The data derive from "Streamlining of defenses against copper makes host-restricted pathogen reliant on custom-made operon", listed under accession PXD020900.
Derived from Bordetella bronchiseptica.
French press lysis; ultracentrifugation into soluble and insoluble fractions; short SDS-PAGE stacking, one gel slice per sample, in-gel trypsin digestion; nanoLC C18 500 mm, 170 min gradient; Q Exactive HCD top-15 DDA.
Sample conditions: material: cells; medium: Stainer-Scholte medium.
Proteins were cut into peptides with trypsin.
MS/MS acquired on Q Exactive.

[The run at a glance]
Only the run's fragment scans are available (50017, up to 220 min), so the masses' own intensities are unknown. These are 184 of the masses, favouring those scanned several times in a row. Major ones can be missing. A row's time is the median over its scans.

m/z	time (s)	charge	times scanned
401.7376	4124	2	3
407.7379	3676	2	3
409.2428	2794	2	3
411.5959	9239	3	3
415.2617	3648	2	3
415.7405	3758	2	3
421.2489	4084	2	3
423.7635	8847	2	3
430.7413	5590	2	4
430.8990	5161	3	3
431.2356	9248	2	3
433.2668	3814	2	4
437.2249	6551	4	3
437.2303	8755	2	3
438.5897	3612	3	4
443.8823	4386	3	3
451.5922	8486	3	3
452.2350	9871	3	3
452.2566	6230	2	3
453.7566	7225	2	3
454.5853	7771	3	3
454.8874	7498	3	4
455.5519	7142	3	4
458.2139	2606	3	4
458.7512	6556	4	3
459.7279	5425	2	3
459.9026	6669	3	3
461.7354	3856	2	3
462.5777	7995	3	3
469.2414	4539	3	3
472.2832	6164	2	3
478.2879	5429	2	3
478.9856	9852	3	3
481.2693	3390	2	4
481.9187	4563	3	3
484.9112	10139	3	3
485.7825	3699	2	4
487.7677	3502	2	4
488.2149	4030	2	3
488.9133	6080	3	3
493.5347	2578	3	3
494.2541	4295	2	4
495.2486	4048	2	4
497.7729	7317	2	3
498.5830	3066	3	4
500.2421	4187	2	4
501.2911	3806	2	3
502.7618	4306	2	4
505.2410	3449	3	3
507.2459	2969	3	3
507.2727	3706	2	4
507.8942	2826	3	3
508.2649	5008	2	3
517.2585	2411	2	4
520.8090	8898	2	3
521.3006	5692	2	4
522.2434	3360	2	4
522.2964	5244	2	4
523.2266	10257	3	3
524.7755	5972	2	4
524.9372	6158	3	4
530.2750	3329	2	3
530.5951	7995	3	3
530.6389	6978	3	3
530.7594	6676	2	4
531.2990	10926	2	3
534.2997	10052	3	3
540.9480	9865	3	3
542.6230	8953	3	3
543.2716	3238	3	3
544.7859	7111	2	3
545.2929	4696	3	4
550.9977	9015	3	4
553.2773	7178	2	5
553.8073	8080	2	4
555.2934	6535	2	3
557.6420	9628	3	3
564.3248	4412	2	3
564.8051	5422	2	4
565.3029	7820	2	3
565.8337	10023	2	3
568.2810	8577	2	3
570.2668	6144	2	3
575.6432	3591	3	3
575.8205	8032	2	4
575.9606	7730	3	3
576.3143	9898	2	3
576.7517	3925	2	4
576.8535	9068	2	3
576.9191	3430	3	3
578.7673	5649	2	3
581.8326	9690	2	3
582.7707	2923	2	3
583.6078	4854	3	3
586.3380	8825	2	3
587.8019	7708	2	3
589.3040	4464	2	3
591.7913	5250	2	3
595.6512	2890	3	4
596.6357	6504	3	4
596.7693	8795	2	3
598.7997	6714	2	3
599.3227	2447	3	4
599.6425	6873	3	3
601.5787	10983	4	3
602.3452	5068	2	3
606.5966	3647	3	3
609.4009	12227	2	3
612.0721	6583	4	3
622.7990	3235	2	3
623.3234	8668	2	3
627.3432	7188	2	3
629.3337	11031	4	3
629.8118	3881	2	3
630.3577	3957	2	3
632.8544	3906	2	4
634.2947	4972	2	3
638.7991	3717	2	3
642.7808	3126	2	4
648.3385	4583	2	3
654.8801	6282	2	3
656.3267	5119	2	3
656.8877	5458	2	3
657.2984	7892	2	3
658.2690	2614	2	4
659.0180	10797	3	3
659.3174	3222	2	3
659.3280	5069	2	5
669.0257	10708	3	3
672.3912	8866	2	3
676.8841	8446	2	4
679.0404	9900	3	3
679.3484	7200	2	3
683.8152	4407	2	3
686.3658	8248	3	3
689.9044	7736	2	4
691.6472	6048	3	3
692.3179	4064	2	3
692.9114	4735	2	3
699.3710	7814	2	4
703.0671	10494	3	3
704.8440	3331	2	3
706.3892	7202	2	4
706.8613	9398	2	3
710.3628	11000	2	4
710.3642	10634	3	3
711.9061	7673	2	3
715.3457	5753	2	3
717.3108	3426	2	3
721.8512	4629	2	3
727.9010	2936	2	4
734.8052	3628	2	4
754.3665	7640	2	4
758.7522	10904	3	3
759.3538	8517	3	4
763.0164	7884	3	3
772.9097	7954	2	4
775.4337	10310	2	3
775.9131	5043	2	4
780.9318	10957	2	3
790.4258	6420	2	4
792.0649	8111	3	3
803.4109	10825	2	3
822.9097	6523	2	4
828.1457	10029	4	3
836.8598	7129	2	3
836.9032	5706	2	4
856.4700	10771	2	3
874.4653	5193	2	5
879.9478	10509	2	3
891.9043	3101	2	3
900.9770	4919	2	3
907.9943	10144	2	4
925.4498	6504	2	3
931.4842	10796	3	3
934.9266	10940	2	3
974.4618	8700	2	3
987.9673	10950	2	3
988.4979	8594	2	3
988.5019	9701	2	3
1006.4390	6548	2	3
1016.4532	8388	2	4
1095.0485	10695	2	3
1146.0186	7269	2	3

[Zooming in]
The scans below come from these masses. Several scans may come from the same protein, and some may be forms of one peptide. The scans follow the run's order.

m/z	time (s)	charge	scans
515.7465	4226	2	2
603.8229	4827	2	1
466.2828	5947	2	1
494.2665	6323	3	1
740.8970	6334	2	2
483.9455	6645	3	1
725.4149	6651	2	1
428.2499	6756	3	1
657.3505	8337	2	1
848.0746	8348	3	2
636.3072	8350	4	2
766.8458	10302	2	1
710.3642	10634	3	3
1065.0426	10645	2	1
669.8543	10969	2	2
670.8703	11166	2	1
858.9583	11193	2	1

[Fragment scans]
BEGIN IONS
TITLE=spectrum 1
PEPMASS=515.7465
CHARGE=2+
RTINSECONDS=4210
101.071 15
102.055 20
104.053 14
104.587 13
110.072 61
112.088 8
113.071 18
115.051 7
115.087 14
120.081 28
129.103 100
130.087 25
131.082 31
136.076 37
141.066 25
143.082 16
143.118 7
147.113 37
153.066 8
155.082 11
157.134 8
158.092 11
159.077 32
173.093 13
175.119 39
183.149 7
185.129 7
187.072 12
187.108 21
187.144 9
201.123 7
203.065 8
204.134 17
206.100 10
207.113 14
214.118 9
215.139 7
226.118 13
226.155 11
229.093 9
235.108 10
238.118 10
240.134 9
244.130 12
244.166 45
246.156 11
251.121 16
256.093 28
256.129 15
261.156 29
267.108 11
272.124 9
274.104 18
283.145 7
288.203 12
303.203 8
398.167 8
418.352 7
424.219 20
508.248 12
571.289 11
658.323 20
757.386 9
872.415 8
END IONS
Call: ASDVSFYNK
ID confidence: very high
Fragment matches: 147.113 (y1), 261.156 (y2), 424.219 (y3), 571.289 (y4), 658.323 (y5), 757.386 (y6), 872.415 (y7), 159.077 (b2), 274.104 (b3), 129.103 (y1-H2O), 130.087 (y1-NH3), 244.130 (y2-NH3), 141.066 (b2-H2O), 256.093 (b3-H2O), 131.082 (a2), 120.081 (imm(F)), 136.076 (imm(Y))

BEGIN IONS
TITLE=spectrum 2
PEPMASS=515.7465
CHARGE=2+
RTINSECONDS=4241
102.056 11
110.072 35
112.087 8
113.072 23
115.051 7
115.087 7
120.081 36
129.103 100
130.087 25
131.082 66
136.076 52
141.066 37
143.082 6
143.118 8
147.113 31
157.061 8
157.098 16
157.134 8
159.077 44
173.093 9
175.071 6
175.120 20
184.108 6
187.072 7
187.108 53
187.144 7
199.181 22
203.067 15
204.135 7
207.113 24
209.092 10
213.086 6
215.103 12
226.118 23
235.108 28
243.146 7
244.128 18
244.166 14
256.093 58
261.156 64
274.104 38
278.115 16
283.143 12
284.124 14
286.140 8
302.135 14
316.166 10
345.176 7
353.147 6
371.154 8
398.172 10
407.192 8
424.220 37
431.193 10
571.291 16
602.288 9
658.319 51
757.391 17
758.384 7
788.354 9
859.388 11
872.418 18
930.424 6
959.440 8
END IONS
Same precursor as scan 1. Shared peaks include scan 1's b3, y1, y2, y3, y4, y5, y6 and y7.
Call: ASDVSFYNK
ID confidence: very high
Fragment matches: 147.113 (y1), 261.156 (y2), 424.220 (y3), 571.291 (y4), 658.319 (y5), 757.391 (y6), 872.418 (y7), 959.440 (y8), 159.077 (b2), 274.104 (b3), 129.103 (y1-H2O), 130.087 (y1-NH3), 243.146 (y2-H2O), 244.128 (y2-NH3), 407.192 (y3-NH3), 141.066 (b2-H2O), 256.093 (b3-H2O), 131.082 (a2), 175.071 (internal SD-CO), 187.108 (internal VS), 203.067 (internal SD), 207.113 (internal SF-CO), 215.103 (internal DV), 235.108 (internal SF), 278.115 (internal YN), 284.124 (internal SDV-H2O), 302.135 (internal SDV), 398.172 (internal SFY), 120.081 (imm(F)), 136.076 (imm(Y))

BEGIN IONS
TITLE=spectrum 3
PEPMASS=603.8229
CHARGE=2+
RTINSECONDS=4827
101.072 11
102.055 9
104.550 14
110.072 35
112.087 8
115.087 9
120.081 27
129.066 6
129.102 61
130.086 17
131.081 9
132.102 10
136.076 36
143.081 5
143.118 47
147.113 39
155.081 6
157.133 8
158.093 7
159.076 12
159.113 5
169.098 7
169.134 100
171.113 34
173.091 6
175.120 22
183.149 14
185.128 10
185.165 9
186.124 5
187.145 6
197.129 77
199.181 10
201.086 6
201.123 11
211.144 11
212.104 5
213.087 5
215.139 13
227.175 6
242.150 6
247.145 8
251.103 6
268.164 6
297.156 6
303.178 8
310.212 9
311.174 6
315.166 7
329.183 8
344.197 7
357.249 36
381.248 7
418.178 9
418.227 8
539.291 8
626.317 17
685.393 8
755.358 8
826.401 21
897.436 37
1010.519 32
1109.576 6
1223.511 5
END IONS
Call: PVIAAEWHQR
ID confidence: very high
Fragment matches: 175.120 (y1), 303.178 (y2), 626.317 (y4), 755.358 (y5), 826.401 (y6), 897.436 (y7), 1010.519 (y8), 1109.576 (y9), 197.129 (b2), 310.212 (b3), 381.248 (b4), 158.093 (y1-NH3), 169.134 (a2), 101.072 (imm(Q)), 102.055 (imm(E)), 110.072 (imm(H)), 112.087 (imm(R-NH3))

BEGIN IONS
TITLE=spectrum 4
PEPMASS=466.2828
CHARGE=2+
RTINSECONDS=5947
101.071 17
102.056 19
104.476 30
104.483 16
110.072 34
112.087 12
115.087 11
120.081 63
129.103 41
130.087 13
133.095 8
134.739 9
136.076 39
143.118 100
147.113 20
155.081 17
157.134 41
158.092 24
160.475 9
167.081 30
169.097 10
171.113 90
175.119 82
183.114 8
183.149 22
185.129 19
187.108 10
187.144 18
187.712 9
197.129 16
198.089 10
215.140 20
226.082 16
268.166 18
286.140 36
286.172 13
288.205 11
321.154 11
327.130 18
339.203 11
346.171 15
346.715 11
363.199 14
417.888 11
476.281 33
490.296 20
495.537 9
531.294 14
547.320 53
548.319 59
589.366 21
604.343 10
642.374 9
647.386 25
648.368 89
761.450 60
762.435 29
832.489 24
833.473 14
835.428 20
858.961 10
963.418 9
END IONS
Call: unassigned

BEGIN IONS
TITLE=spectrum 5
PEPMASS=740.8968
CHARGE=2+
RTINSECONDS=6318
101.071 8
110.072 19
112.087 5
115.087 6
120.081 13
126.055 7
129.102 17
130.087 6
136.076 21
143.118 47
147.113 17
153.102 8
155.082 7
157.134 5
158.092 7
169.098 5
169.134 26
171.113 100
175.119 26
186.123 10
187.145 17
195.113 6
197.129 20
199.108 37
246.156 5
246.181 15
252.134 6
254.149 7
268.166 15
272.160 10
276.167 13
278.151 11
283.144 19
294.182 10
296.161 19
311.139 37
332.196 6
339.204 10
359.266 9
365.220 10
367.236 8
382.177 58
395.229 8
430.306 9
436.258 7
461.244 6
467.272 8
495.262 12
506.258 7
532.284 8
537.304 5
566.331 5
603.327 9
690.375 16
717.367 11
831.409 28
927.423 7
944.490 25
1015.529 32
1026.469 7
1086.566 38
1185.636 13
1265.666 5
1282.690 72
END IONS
Call: TPPVAALNNAASQAR
ID confidence: very high
Fragment matches: 175.119 (y1), 246.156 (y2), 461.244 (y4), 532.284 (y5), 603.327 (y6), 717.367 (y7), 831.409 (y8), 944.490 (y9), 1015.529 (y10), 1086.566 (y11), 1185.636 (y12), 1282.690 (y13), 690.375 (y14(2+)), 199.108 (b2), 296.161 (b3), 395.229 (b4), 537.304 (b6), 158.092 (y1-NH3), 1265.666 (y13-NH3), 278.151 (b3-H2O), 171.113 (a2), 268.166 (a3), 367.236 (a4), 169.134 (internal PV-CO), 195.113 (internal PP), 197.129 (internal PV), 294.182 (internal PPV), 339.204 (internal PVAA), 365.220 (internal PPVA), 436.258 (internal PPVAA), 566.331 (internal PVAALN), 101.071 (imm(Q)), 112.087 (imm(R-NH3))

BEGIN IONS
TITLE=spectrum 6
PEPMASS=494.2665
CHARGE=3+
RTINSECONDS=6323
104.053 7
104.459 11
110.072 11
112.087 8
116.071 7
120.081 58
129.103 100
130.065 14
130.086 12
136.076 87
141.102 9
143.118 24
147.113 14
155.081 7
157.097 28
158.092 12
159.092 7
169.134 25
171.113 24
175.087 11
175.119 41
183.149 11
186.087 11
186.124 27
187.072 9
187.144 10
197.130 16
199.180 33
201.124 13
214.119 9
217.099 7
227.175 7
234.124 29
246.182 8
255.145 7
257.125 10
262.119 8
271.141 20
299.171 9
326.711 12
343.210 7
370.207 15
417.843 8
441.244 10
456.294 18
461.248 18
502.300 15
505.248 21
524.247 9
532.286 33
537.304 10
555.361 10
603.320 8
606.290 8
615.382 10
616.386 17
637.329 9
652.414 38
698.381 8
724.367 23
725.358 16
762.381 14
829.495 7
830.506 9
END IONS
Same neutral mass as scan 5, in a different charge state and at about the same time. Shared peaks include scan 5's b6, y1, y4, y5 and y6.
Call: TPPVAALNNAASQAR
ID confidence: high
Fragment matches: 175.119 (y1), 461.248 (y4), 532.286 (y5), 603.320 (y6), 537.304 (b6), 158.092 (y1-NH3), 171.113 (a2), 112.087 (imm(R-NH3))
Probable co-eluting peptide: GVNVLANAVK [z=2] - 147.113 (y1), 157.097 (b2), 246.182 (y2), 271.141 (b3), 370.207 (b4), 502.300 (y5), 615.382 (y6)

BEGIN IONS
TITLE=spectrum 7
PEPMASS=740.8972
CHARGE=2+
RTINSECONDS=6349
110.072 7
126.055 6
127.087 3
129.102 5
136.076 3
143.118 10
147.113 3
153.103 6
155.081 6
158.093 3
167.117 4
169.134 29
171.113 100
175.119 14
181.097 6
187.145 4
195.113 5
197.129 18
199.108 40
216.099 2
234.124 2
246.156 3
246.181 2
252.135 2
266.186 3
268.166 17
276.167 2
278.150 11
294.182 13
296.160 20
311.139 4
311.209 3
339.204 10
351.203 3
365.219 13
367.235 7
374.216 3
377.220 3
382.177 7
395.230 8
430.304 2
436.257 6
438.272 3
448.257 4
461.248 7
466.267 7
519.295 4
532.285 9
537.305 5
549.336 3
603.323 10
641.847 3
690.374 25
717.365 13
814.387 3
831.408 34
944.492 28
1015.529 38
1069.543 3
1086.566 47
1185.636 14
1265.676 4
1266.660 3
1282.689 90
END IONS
The same precursor as scan 5. Shared peaks include scan 5's y7, y8, y9, y10, y11, y12, y13 and y14(2+).
Call: TPPVAALNNAASQAR
ID confidence: very high
Fragment matches: 175.119 (y1), 246.156 (y2), 374.216 (y3), 461.248 (y4), 532.285 (y5), 603.323 (y6), 717.365 (y7), 831.408 (y8), 944.492 (y9), 1015.529 (y10), 1086.566 (y11), 1185.636 (y12), 1282.689 (y13), 641.847 (y13(2+)), 690.374 (y14(2+)), 199.108 (b2), 296.160 (b3), 395.230 (b4), 466.267 (b5), 537.305 (b6), 158.093 (y1-NH3), 814.387 (y8-NH3), 1069.543 (y11-NH3), 181.097 (b2-H2O), 278.150 (b3-H2O), 377.220 (b4-H2O), 448.257 (b5-H2O), 519.295 (b6-H2O), 171.113 (a2), 268.166 (a3), 367.235 (a4), 438.272 (a5), 167.117 (internal PP-CO), 169.134 (internal PV-CO), 195.113 (internal PP), 197.129 (internal PV), 216.099 (internal SQ), 294.182 (internal PPV), 339.204 (internal PVAA), 365.219 (internal PPVA), 436.257 (internal PPVAA)

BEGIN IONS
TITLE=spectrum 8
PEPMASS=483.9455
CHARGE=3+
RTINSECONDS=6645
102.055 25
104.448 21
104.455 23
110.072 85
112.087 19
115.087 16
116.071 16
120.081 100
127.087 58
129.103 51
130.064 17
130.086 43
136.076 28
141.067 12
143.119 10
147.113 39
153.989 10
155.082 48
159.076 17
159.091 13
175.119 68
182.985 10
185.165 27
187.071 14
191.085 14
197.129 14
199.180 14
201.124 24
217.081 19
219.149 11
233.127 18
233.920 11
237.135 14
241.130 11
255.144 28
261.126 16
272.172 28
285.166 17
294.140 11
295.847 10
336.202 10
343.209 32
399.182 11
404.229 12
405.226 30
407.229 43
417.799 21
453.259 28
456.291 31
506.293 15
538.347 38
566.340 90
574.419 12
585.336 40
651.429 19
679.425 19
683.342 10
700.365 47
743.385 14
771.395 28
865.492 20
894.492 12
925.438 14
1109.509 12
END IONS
Call: AGRPAIIADEIAPR
ID confidence: very high
Fragment matches: 175.119 (y1), 272.172 (y2), 343.209 (y3), 456.291 (y4), 585.336 (y5), 700.365 (y6), 771.395 (y7), 285.166 (b3), 453.259 (b5), 566.340 (b6), 679.425 (b7), 865.492 (b9), 255.144 (y2-NH3), 683.342 (y6-NH3), 538.347 (a6), 651.429 (a7), 102.055 (imm(E)), 112.087 (imm(R-NH3))

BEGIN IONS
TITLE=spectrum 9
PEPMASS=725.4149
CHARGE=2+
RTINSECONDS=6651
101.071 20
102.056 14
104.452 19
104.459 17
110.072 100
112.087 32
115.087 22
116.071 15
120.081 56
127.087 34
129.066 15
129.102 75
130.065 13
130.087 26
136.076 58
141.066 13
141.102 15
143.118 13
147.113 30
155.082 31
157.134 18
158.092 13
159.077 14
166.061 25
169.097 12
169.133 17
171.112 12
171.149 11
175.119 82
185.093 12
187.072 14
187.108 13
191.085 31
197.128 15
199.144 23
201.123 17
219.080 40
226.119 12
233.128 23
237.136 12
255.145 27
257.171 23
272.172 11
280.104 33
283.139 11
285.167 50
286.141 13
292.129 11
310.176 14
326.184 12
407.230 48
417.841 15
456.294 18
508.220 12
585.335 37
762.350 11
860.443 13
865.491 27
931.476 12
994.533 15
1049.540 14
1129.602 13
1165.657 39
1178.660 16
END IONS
The same neutral mass as scan 8, in a different charge state and at about the same time. Recurring here: scan 8's b3, b9, y1, y2, y4 and y5.
Call: AGRPAIIADEIAPR
ID confidence: high
Fragment matches: 175.119 (y1), 272.172 (y2), 456.294 (y4), 585.335 (y5), 1165.657 (y11), 129.066 (b2), 285.167 (b3), 865.491 (b9), 994.533 (b10), 1178.660 (b12), 158.092 (y1-NH3), 255.145 (y2-NH3), 326.184 (y3-NH3), 101.071 (a2), 257.171 (a3), 102.056 (imm(E)), 112.087 (imm(R-NH3))

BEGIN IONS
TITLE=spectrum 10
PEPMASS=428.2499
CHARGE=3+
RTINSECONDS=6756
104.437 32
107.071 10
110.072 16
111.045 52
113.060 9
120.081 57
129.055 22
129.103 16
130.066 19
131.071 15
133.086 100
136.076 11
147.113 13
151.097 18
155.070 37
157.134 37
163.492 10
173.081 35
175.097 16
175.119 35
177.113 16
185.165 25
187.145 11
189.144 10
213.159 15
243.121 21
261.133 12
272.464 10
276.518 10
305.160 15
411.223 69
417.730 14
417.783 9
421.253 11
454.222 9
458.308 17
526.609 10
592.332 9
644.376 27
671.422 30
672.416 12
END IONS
Call: unknown

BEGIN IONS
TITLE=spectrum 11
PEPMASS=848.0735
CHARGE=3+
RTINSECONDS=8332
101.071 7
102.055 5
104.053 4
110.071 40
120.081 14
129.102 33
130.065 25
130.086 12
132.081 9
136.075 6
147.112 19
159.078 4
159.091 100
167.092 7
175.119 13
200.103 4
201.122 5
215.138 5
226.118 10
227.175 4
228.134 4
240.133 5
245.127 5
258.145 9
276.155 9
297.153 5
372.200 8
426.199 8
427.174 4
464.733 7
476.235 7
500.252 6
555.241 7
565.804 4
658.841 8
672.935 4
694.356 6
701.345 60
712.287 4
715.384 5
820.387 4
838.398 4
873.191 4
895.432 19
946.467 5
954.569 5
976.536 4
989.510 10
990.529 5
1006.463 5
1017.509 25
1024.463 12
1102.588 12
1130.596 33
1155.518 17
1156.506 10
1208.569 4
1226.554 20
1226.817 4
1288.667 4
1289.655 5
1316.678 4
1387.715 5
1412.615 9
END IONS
Call: TGGRPFVSGSALWAMEGHPQAEEK
ID confidence: very high
Fragment matches: 147.112 (y1), 276.155 (y2), 476.235 (y4), 701.345 (y6), 838.398 (y7), 895.432 (y8), 1024.463 (y9), 1155.518 (y10), 1226.554 (y11), 1412.615 (y12), 159.078 (b2), 372.200 (b4), 715.384 (b7), 946.467 (b10), 1017.509 (b11), 1130.596 (b12), 565.804 (b12(2+)), 1316.678 (b13), 658.841 (b13(2+)), 1387.715 (b14), 694.356 (b14(2+)), 129.102 (y1-H2O), 130.086 (y1-NH3), 258.145 (y2-H2O), 820.387 (y7-H2O), 1006.463 (y9-H2O), 464.733 (b10-H2O(2+)), 500.252 (b11-H2O(2+)), 989.510 (a11), 200.103 (internal QA), 226.118 (internal PQ), 245.127 (internal PF), 297.153 (internal PQA), 426.199 (internal PQAE), 555.241 (internal PQAEE), 101.071 (imm(Q)), 102.055 (imm(E)), 104.053 (imm(M)), 110.071 (imm(H)), 120.081 (imm(F)), 159.091 (imm(W))

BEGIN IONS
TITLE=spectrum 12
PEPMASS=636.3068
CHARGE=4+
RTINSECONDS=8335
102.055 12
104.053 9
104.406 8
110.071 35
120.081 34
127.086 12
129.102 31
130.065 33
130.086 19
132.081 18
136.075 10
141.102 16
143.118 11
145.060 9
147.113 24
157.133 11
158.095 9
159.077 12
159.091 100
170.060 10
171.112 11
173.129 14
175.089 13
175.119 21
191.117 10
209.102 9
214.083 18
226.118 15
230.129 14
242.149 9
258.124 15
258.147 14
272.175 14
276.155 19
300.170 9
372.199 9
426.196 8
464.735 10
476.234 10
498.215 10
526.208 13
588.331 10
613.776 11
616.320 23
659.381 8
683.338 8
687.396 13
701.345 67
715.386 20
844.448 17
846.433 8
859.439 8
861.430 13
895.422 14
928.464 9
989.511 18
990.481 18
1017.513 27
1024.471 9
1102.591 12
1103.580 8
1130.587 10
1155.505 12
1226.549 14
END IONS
The same neutral mass as scan 11, at another charge and at about the same time. Recurring here: that scan's y1, y2, y4, y6, y8, y9, y10 and y11.
Call: TGGRPFVSGSALWAMEGHPQAEEK
ID confidence: very high
Fragment matches: 147.113 (y1), 276.155 (y2), 476.234 (y4), 701.345 (y6), 895.422 (y8), 1024.471 (y9), 1155.505 (y10), 1226.549 (y11), 613.776 (y11(2+)), 159.077 (b2), 372.199 (b4), 616.320 (b6), 715.386 (b7), 859.439 (b9), 1017.513 (b11), 1130.587 (b12), 129.102 (y1-H2O), 130.086 (y1-NH3), 258.147 (y2-H2O), 683.338 (y6-H2O), 928.464 (b10-H2O), 464.735 (b10-H2O(2+)), 687.396 (a7), 989.511 (a11), 145.060 (internal SG), 226.118 (internal PQ), 230.129 (internal WA-CO), 258.124 (internal WA), 272.175 (internal LW-CO), 300.170 (internal LW), 426.196 (internal PQAE), 102.055 (imm(E)), 104.053 (imm(M)), 110.071 (imm(H)), 120.081 (imm(F)), 159.091 (imm(W))

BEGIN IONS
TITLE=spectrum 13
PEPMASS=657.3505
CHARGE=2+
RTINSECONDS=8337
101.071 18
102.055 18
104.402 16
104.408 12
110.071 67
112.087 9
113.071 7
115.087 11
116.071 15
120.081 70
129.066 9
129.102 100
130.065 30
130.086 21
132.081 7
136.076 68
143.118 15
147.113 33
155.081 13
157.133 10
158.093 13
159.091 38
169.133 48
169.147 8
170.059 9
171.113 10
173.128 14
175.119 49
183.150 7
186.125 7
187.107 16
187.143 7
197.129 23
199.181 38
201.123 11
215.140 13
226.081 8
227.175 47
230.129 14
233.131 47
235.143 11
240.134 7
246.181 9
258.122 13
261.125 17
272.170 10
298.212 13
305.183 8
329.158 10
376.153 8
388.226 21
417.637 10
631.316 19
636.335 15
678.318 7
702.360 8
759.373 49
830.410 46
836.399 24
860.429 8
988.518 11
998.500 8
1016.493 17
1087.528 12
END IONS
Call: LLAWAGAGADAAAR
ID confidence: very high
Fragment matches: 175.119 (y1), 388.226 (y4), 631.316 (y7), 759.373 (y9), 830.410 (y10), 1016.493 (y11), 1087.528 (y12), 227.175 (b2), 298.212 (b3), 158.093 (y1-NH3), 199.181 (a2), 329.158 (internal AWA), 112.087 (imm(R-NH3)), 159.091 (imm(W))

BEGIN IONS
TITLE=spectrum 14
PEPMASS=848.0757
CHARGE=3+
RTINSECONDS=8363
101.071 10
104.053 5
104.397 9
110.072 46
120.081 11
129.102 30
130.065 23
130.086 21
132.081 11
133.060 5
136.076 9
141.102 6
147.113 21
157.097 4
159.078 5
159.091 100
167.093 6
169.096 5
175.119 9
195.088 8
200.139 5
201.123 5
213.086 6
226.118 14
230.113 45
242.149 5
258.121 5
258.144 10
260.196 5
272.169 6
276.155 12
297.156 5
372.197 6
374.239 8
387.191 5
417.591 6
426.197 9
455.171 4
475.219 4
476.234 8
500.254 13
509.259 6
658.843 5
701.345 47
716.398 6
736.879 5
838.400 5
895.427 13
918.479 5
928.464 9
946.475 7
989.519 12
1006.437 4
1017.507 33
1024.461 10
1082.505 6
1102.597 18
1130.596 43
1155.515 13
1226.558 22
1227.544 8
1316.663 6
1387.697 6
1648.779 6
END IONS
The same precursor as scan 11. Shared peaks include that scan's y2, y4, y6, y7, y8, y9, y10 and y11.
Call: TGGRPFVSGSALWAMEGHPQAEEK
ID confidence: very high
Fragment matches: 147.113 (y1), 276.155 (y2), 476.234 (y4), 701.345 (y6), 838.400 (y7), 895.427 (y8), 1024.461 (y9), 1155.515 (y10), 1226.558 (y11), 159.078 (b2), 372.197 (b4), 946.475 (b10), 1017.507 (b11), 509.259 (b11(2+)), 1130.596 (b12), 1316.663 (b13), 658.843 (b13(2+)), 1387.697 (b14), 129.102 (y1-H2O), 130.086 (y1-NH3), 258.144 (y2-H2O), 387.191 (y3-H2O), 928.464 (b10-H2O), 500.254 (b11-H2O(2+)), 918.479 (a10), 989.519 (a11), 1102.597 (a12), 167.093 (internal GH-CO), 195.088 (internal GH), 226.118 (internal PQ), 258.121 (internal WA), 297.156 (internal PQA), 426.197 (internal PQAE), 455.171 (internal MEGH), 101.071 (imm(Q)), 104.053 (imm(M)), 110.072 (imm(H)), 120.081 (imm(F)), 159.091 (imm(W))

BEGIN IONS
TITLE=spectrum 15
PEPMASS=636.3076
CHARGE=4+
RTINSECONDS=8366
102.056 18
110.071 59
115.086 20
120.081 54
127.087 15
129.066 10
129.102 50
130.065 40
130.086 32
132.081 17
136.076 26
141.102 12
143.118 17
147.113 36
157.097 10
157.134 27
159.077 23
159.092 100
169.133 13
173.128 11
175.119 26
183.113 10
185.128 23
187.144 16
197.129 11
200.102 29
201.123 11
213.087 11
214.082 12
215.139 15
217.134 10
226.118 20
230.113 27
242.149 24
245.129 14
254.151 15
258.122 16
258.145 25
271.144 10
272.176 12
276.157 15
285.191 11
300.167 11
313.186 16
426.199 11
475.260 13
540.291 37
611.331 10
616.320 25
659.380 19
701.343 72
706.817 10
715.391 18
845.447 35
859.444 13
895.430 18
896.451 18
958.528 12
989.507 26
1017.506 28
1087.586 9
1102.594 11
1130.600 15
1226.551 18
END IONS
The same neutral mass as scan 11, at another charge. Shared peaks include that scan's b7, b11, b12, y1, y2, y6, y8 and y11.
Call: TGGRPFVSGSALWAMEGHPQAEEK
ID confidence: high
Fragment matches: 147.113 (y1), 276.157 (y2), 701.343 (y6), 895.430 (y8), 1226.551 (y11), 706.817 (y12(2+)), 159.077 (b2), 616.320 (b6), 715.391 (b7), 859.444 (b9), 1017.506 (b11), 1130.600 (b12), 129.102 (y1-H2O), 130.086 (y1-NH3), 258.145 (y2-H2O), 157.134 (internal AL-CO), 185.128 (internal AL), 200.102 (internal QA), 217.134 (internal PF-CO), 226.118 (internal PQ), 245.129 (internal PF), 258.122 (internal WA), 426.199 (internal PQAE), 102.056 (imm(E)), 110.071 (imm(H)), 120.081 (imm(F)), 159.092 (imm(W))

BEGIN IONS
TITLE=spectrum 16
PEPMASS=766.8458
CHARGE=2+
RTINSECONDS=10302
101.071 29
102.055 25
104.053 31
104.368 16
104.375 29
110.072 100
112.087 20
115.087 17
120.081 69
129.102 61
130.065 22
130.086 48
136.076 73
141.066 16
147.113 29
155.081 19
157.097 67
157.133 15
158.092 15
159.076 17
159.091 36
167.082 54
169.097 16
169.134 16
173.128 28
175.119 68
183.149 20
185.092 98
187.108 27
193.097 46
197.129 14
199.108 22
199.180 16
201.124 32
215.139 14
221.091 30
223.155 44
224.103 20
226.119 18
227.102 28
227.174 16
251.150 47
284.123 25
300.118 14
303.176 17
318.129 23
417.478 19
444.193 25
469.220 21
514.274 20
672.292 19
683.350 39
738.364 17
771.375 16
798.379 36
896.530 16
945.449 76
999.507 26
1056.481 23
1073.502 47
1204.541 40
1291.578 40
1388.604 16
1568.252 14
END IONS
Call: GSPSMQFDTLYMR
ID confidence: very high
Fragment matches: 175.119 (y1), 469.220 (y3), 683.350 (y5), 798.379 (y6), 945.449 (y7), 1073.502 (y8), 1204.541 (y9), 1291.578 (y10), 158.092 (y1-NH3), 1056.481 (y8-NH3), 224.103 (b3-H2O), 101.071 (imm(Q)), 104.053 (imm(M)), 112.087 (imm(R-NH3)), 120.081 (imm(F)), 136.076 (imm(Y))

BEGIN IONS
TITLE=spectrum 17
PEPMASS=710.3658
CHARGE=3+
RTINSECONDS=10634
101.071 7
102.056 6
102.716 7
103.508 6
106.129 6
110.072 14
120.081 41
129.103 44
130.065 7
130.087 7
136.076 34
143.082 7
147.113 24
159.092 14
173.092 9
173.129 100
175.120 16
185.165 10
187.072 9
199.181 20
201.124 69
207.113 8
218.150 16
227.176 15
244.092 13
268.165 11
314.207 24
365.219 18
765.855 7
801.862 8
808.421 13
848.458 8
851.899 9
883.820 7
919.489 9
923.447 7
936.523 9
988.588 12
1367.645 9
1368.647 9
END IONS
Call: SLLLTAYSDDNKSDQLFAK
ID confidence: very high
Fragment matches: 147.113 (y1), 218.150 (y2), 365.219 (y3), 808.421 (y7), 936.523 (y8), 1367.645 (y12), 765.855 (y13(2+)), 851.899 (y15(2+)), 201.124 (b2), 314.207 (b3), 129.103 (y1-H2O), 130.087 (y1-NH3), 919.489 (y8-NH3), 173.129 (a2), 173.092 (internal TA), 199.181 (internal LL-CO), 227.176 (internal LL), 244.092 (internal DQ), 101.071 (imm(Q)), 120.081 (imm(F)), 136.076 (imm(Y)), 1368.647 (y12 isotope)

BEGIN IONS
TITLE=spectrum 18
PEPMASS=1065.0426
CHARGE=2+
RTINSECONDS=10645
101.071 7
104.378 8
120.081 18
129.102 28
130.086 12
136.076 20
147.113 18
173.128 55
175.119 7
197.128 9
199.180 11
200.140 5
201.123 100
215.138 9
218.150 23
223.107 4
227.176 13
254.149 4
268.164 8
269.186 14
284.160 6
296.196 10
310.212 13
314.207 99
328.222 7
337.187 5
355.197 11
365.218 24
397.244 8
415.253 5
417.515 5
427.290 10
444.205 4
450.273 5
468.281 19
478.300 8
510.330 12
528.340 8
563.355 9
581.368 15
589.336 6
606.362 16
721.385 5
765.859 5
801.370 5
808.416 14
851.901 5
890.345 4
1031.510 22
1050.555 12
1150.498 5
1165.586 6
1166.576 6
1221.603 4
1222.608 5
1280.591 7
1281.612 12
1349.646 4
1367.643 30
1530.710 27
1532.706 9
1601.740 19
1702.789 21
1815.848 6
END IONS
Same neutral mass as scan 17, at another charge and at about the same time. The peaks in common include that scan's b3, y1, y2, y3, y7, y12, y13(2+) and y15(2+).
Call: SLLLTAYSDDNKSDQLFAK
ID confidence: very high
Fragment matches: 147.113 (y1), 218.150 (y2), 365.218 (y3), 478.300 (y4), 606.362 (y5), 721.385 (y6), 808.416 (y7), 1050.555 (y9), 1165.586 (y10), 1280.591 (y11), 1367.643 (y12), 1530.710 (y13), 765.859 (y13(2+)), 1601.740 (y14), 801.370 (y14(2+)), 1702.789 (y15), 851.901 (y15(2+)), 1815.848 (y16), 201.123 (b2), 314.207 (b3), 427.290 (b4), 528.340 (b5), 129.102 (y1-H2O), 130.086 (y1-NH3), 200.140 (y2-H2O), 589.336 (y5-NH3), 1349.646 (y12-H2O), 296.196 (b3-H2O), 510.330 (b5-H2O), 581.368 (b6-H2O), 173.128 (a2), 197.128 (internal LT-H2O), 199.180 (internal LL-CO), 215.138 (internal LT), 227.176 (internal LL), 310.212 (internal LLT-H2O), 328.222 (internal LLT), 444.205 (internal SDQL), 101.071 (imm(Q)), 120.081 (imm(F)), 136.076 (imm(Y))

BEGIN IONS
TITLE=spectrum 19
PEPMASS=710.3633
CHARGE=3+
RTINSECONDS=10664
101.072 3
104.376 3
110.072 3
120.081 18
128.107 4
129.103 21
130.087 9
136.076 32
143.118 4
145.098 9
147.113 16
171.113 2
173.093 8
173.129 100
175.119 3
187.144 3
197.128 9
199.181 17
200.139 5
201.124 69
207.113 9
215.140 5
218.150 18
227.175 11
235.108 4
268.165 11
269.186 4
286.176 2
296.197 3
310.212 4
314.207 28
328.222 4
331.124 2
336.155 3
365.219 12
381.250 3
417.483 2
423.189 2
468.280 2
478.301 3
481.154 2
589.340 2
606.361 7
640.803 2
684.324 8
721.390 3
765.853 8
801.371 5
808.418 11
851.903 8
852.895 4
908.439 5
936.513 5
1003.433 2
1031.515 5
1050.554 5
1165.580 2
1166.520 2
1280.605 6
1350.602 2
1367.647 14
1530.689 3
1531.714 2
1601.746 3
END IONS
The same neutral mass as scan 18, in a different charge state and at about the same time. Shared peaks include scan 18's y10, y11, y12, y13, y13(2+), y14, y14(2+) and y15(2+).
Call: SLLLTAYSDDNKSDQLFAK
ID confidence: very high
Fragment matches: 147.113 (y1), 218.150 (y2), 365.219 (y3), 478.301 (y4), 606.361 (y5), 721.390 (y6), 808.418 (y7), 936.513 (y8), 1050.554 (y9), 1165.580 (y10), 1280.605 (y11), 640.803 (y11(2+)), 1367.647 (y12), 684.324 (y12(2+)), 1530.689 (y13), 765.853 (y13(2+)), 1601.746 (y14), 801.371 (y14(2+)), 851.903 (y15(2+)), 908.439 (y16(2+)), 201.124 (b2), 314.207 (b3), 129.103 (y1-H2O), 130.087 (y1-NH3), 200.139 (y2-H2O), 589.340 (y5-NH3), 1350.602 (y12-NH3), 296.197 (b3-H2O), 173.129 (a2), 145.098 (internal TA-CO), 173.093 (internal TA), 187.144 (internal LT-CO), 197.128 (internal LT-H2O), 199.181 (internal LL-CO), 207.113 (internal AY-CO), 215.140 (internal LT), 227.175 (internal LL), 235.108 (internal AY), 268.165 (internal LTA-H2O), 286.176 (internal LTA), 310.212 (internal LLT-H2O), 328.222 (internal LLT), 331.124 (internal SDQ), 336.155 (internal TAY), 423.189 (internal TAYS), 481.154 (internal YSDD), 101.072 (imm(Q)), 120.081 (imm(F)), 136.076 (imm(Y))

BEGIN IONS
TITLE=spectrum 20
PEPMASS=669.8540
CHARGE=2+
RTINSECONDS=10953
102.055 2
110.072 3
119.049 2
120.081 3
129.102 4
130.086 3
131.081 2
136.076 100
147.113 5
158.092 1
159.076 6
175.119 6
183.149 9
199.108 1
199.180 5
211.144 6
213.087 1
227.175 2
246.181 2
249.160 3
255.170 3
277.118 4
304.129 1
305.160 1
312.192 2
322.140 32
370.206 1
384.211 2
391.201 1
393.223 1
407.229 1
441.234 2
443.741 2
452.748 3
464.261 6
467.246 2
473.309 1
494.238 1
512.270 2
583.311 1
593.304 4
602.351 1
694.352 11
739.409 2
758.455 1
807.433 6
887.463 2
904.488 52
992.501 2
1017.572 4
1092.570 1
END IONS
Call: TGYLPLTEAAFR
ID confidence: very high
Fragment matches: 175.119 (y1), 393.223 (y3), 464.261 (y4), 593.304 (y5), 694.352 (y6), 807.433 (y7), 904.488 (y8), 452.748 (y8(2+)), 1017.572 (y9), 159.076 (b2), 322.140 (b3), 158.092 (y1-NH3), 305.160 (y2-NH3), 887.463 (y8-NH3), 443.741 (y8-H2O(2+)), 304.129 (b3-H2O), 131.081 (a2), 183.149 (internal LP-CO), 211.144 (internal LP), 312.192 (internal PLT), 441.234 (internal PLTE), 512.270 (internal PLTEA), 583.311 (internal PLTEAA), 102.055 (imm(E)), 120.081 (imm(F)), 136.076 (imm(Y))

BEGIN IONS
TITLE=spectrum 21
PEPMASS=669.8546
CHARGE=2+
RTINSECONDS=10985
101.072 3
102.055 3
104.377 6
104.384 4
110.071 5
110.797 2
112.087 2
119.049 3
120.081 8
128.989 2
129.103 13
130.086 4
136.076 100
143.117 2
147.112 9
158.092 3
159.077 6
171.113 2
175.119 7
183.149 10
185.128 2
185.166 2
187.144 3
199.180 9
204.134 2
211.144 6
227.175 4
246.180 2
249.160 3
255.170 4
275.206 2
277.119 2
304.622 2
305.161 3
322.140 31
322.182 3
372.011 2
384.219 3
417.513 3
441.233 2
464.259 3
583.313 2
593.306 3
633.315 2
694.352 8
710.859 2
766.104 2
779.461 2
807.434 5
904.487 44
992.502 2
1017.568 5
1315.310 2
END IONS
The same precursor as scan 20. The peaks in common include scan 20's b3, y1, y4, y5, y6, y7, y8 and y9.
Call: TGYLPLTEAAFR
ID confidence: very high
Fragment matches: 175.119 (y1), 322.182 (y2), 464.259 (y4), 593.306 (y5), 694.352 (y6), 807.434 (y7), 904.487 (y8), 1017.568 (y9), 159.077 (b2), 322.140 (b3), 158.092 (y1-NH3), 305.161 (y2-NH3), 183.149 (internal LP-CO), 211.144 (internal LP), 441.233 (internal PLTE), 102.055 (imm(E)), 112.087 (imm(R-NH3)), 120.081 (imm(F)), 136.076 (imm(Y))

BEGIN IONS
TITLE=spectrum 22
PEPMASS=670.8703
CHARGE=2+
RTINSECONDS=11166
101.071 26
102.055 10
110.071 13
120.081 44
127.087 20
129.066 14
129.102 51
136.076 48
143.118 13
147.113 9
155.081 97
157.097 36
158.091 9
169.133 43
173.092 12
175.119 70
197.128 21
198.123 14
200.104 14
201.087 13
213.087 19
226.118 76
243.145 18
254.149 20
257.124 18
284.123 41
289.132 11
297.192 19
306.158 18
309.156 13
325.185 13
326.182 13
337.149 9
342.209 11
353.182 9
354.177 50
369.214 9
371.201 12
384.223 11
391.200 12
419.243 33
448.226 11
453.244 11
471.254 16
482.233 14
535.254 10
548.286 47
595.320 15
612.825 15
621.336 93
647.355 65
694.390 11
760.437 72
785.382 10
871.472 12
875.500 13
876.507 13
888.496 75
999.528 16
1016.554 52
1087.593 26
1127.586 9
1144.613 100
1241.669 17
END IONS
Call: VPGAQQLVELMR
ID confidence: very high
Fragment matches: 175.119 (y1), 306.158 (y2), 419.243 (y3), 548.286 (y4), 647.355 (y5), 760.437 (y6), 888.496 (y7), 1016.554 (y8), 1087.593 (y9), 1144.613 (y10), 1241.669 (y11), 621.336 (y11(2+)), 197.128 (b2), 254.149 (b3), 325.185 (b4), 453.244 (b5), 694.390 (b7), 158.091 (y1-NH3), 289.132 (y2-NH3), 871.472 (y7-NH3), 999.528 (y8-NH3), 1127.586 (y10-NH3), 612.825 (y11-NH3(2+)), 169.133 (a2), 297.192 (a4), 127.087 (internal PG-CO), 129.066 (internal GA), 155.081 (internal PG), 200.104 (internal AQ), 226.118 (internal PGA), 257.124 (internal QQ), 354.177 (internal PGAQ), 482.233 (internal PGAQQ), 595.320 (internal PGAQQL), 101.071 (imm(Q)), 102.055 (imm(E))

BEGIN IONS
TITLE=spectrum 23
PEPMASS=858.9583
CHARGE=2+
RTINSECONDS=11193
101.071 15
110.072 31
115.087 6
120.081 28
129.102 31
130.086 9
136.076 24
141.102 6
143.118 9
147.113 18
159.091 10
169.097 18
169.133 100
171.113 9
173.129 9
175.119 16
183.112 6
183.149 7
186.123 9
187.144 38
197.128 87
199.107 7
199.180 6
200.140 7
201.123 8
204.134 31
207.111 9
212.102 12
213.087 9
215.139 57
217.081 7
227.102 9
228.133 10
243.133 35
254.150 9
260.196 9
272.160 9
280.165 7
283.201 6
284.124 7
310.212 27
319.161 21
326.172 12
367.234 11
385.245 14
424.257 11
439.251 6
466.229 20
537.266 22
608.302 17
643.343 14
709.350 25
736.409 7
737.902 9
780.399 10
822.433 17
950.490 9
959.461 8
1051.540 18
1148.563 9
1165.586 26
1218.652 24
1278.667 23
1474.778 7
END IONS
Call: IEPVLNTQLTAAFDGK
ID confidence: very high
Fragment matches: 147.113 (y1), 204.134 (y2), 319.161 (y3), 466.229 (y4), 537.266 (y5), 608.302 (y6), 709.350 (y7), 822.433 (y8), 950.490 (y9), 1051.540 (y10), 1165.586 (y11), 1278.667 (y12), 1474.778 (y14), 737.902 (y14(2+)), 243.133 (b2), 439.251 (b4), 129.102 (y1-H2O), 130.086 (y1-NH3), 186.123 (y2-H2O), 1148.563 (y11-NH3), 215.139 (a2), 310.212 (internal PVL), 326.172 (internal EPV), 424.257 (internal PVLN), 101.071 (imm(Q)), 120.081 (imm(F))

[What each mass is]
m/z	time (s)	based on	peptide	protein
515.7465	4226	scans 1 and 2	ASDVSFYNK	ugpB
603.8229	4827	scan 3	PVIAAEWHQR	ugpB
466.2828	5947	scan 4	not assigned	-
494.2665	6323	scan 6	TPPVAALNNAASQAR	ugpB
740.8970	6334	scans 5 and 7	TPPVAALNNAASQAR	ugpB
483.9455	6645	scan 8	AGRPAIIADEIAPR	N-acetyltransferase YedL (A0ABR4RIK9)
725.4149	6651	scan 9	AGRPAIIADEIAPR	N-acetyltransferase YedL (A0ABR4RIK9)
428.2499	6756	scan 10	not assigned	-
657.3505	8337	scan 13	LLAWAGAGADAAAR	N-acetyltransferase YedL (A0ABR4RIK9)
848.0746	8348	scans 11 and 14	TGGRPFVSGSALWAMEGHPQAEEK	ugpB
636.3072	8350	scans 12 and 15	TGGRPFVSGSALWAMEGHPQAEEK	ugpB
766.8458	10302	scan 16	GSPSMQFDTLYMR	ugpB
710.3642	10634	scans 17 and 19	SLLLTAYSDDNKSDQLFAK	ugpB
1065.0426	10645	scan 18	SLLLTAYSDDNKSDQLFAK	ugpB
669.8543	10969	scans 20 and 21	TGYLPLTEAAFR	ugpB
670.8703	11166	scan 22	VPGAQQLVELMR	ugpB
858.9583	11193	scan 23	IEPVLNTQLTAAFDGK	ugpB

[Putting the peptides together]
- Scans 1, 2, 3, 5, 6, 7, 11, 12, 14, 15, 16, 17, 18, 19, 20, 21, 22 and 23: 9 peptides of sn-glycerol-3-phosphate-binding periplasmic protein UgpB (ugpB, A0A0H3LQK4). These scans cover residues 235-247, 258-276, 314-337, 349-391 and 409-439 of its 445 residues.
- Scans 8, 9 and 13: 2 peptides of N-acetyltransferase YedL (L490_4109, A0ABR4RIK9). These scans cover residues 155-182 of its 342 residues.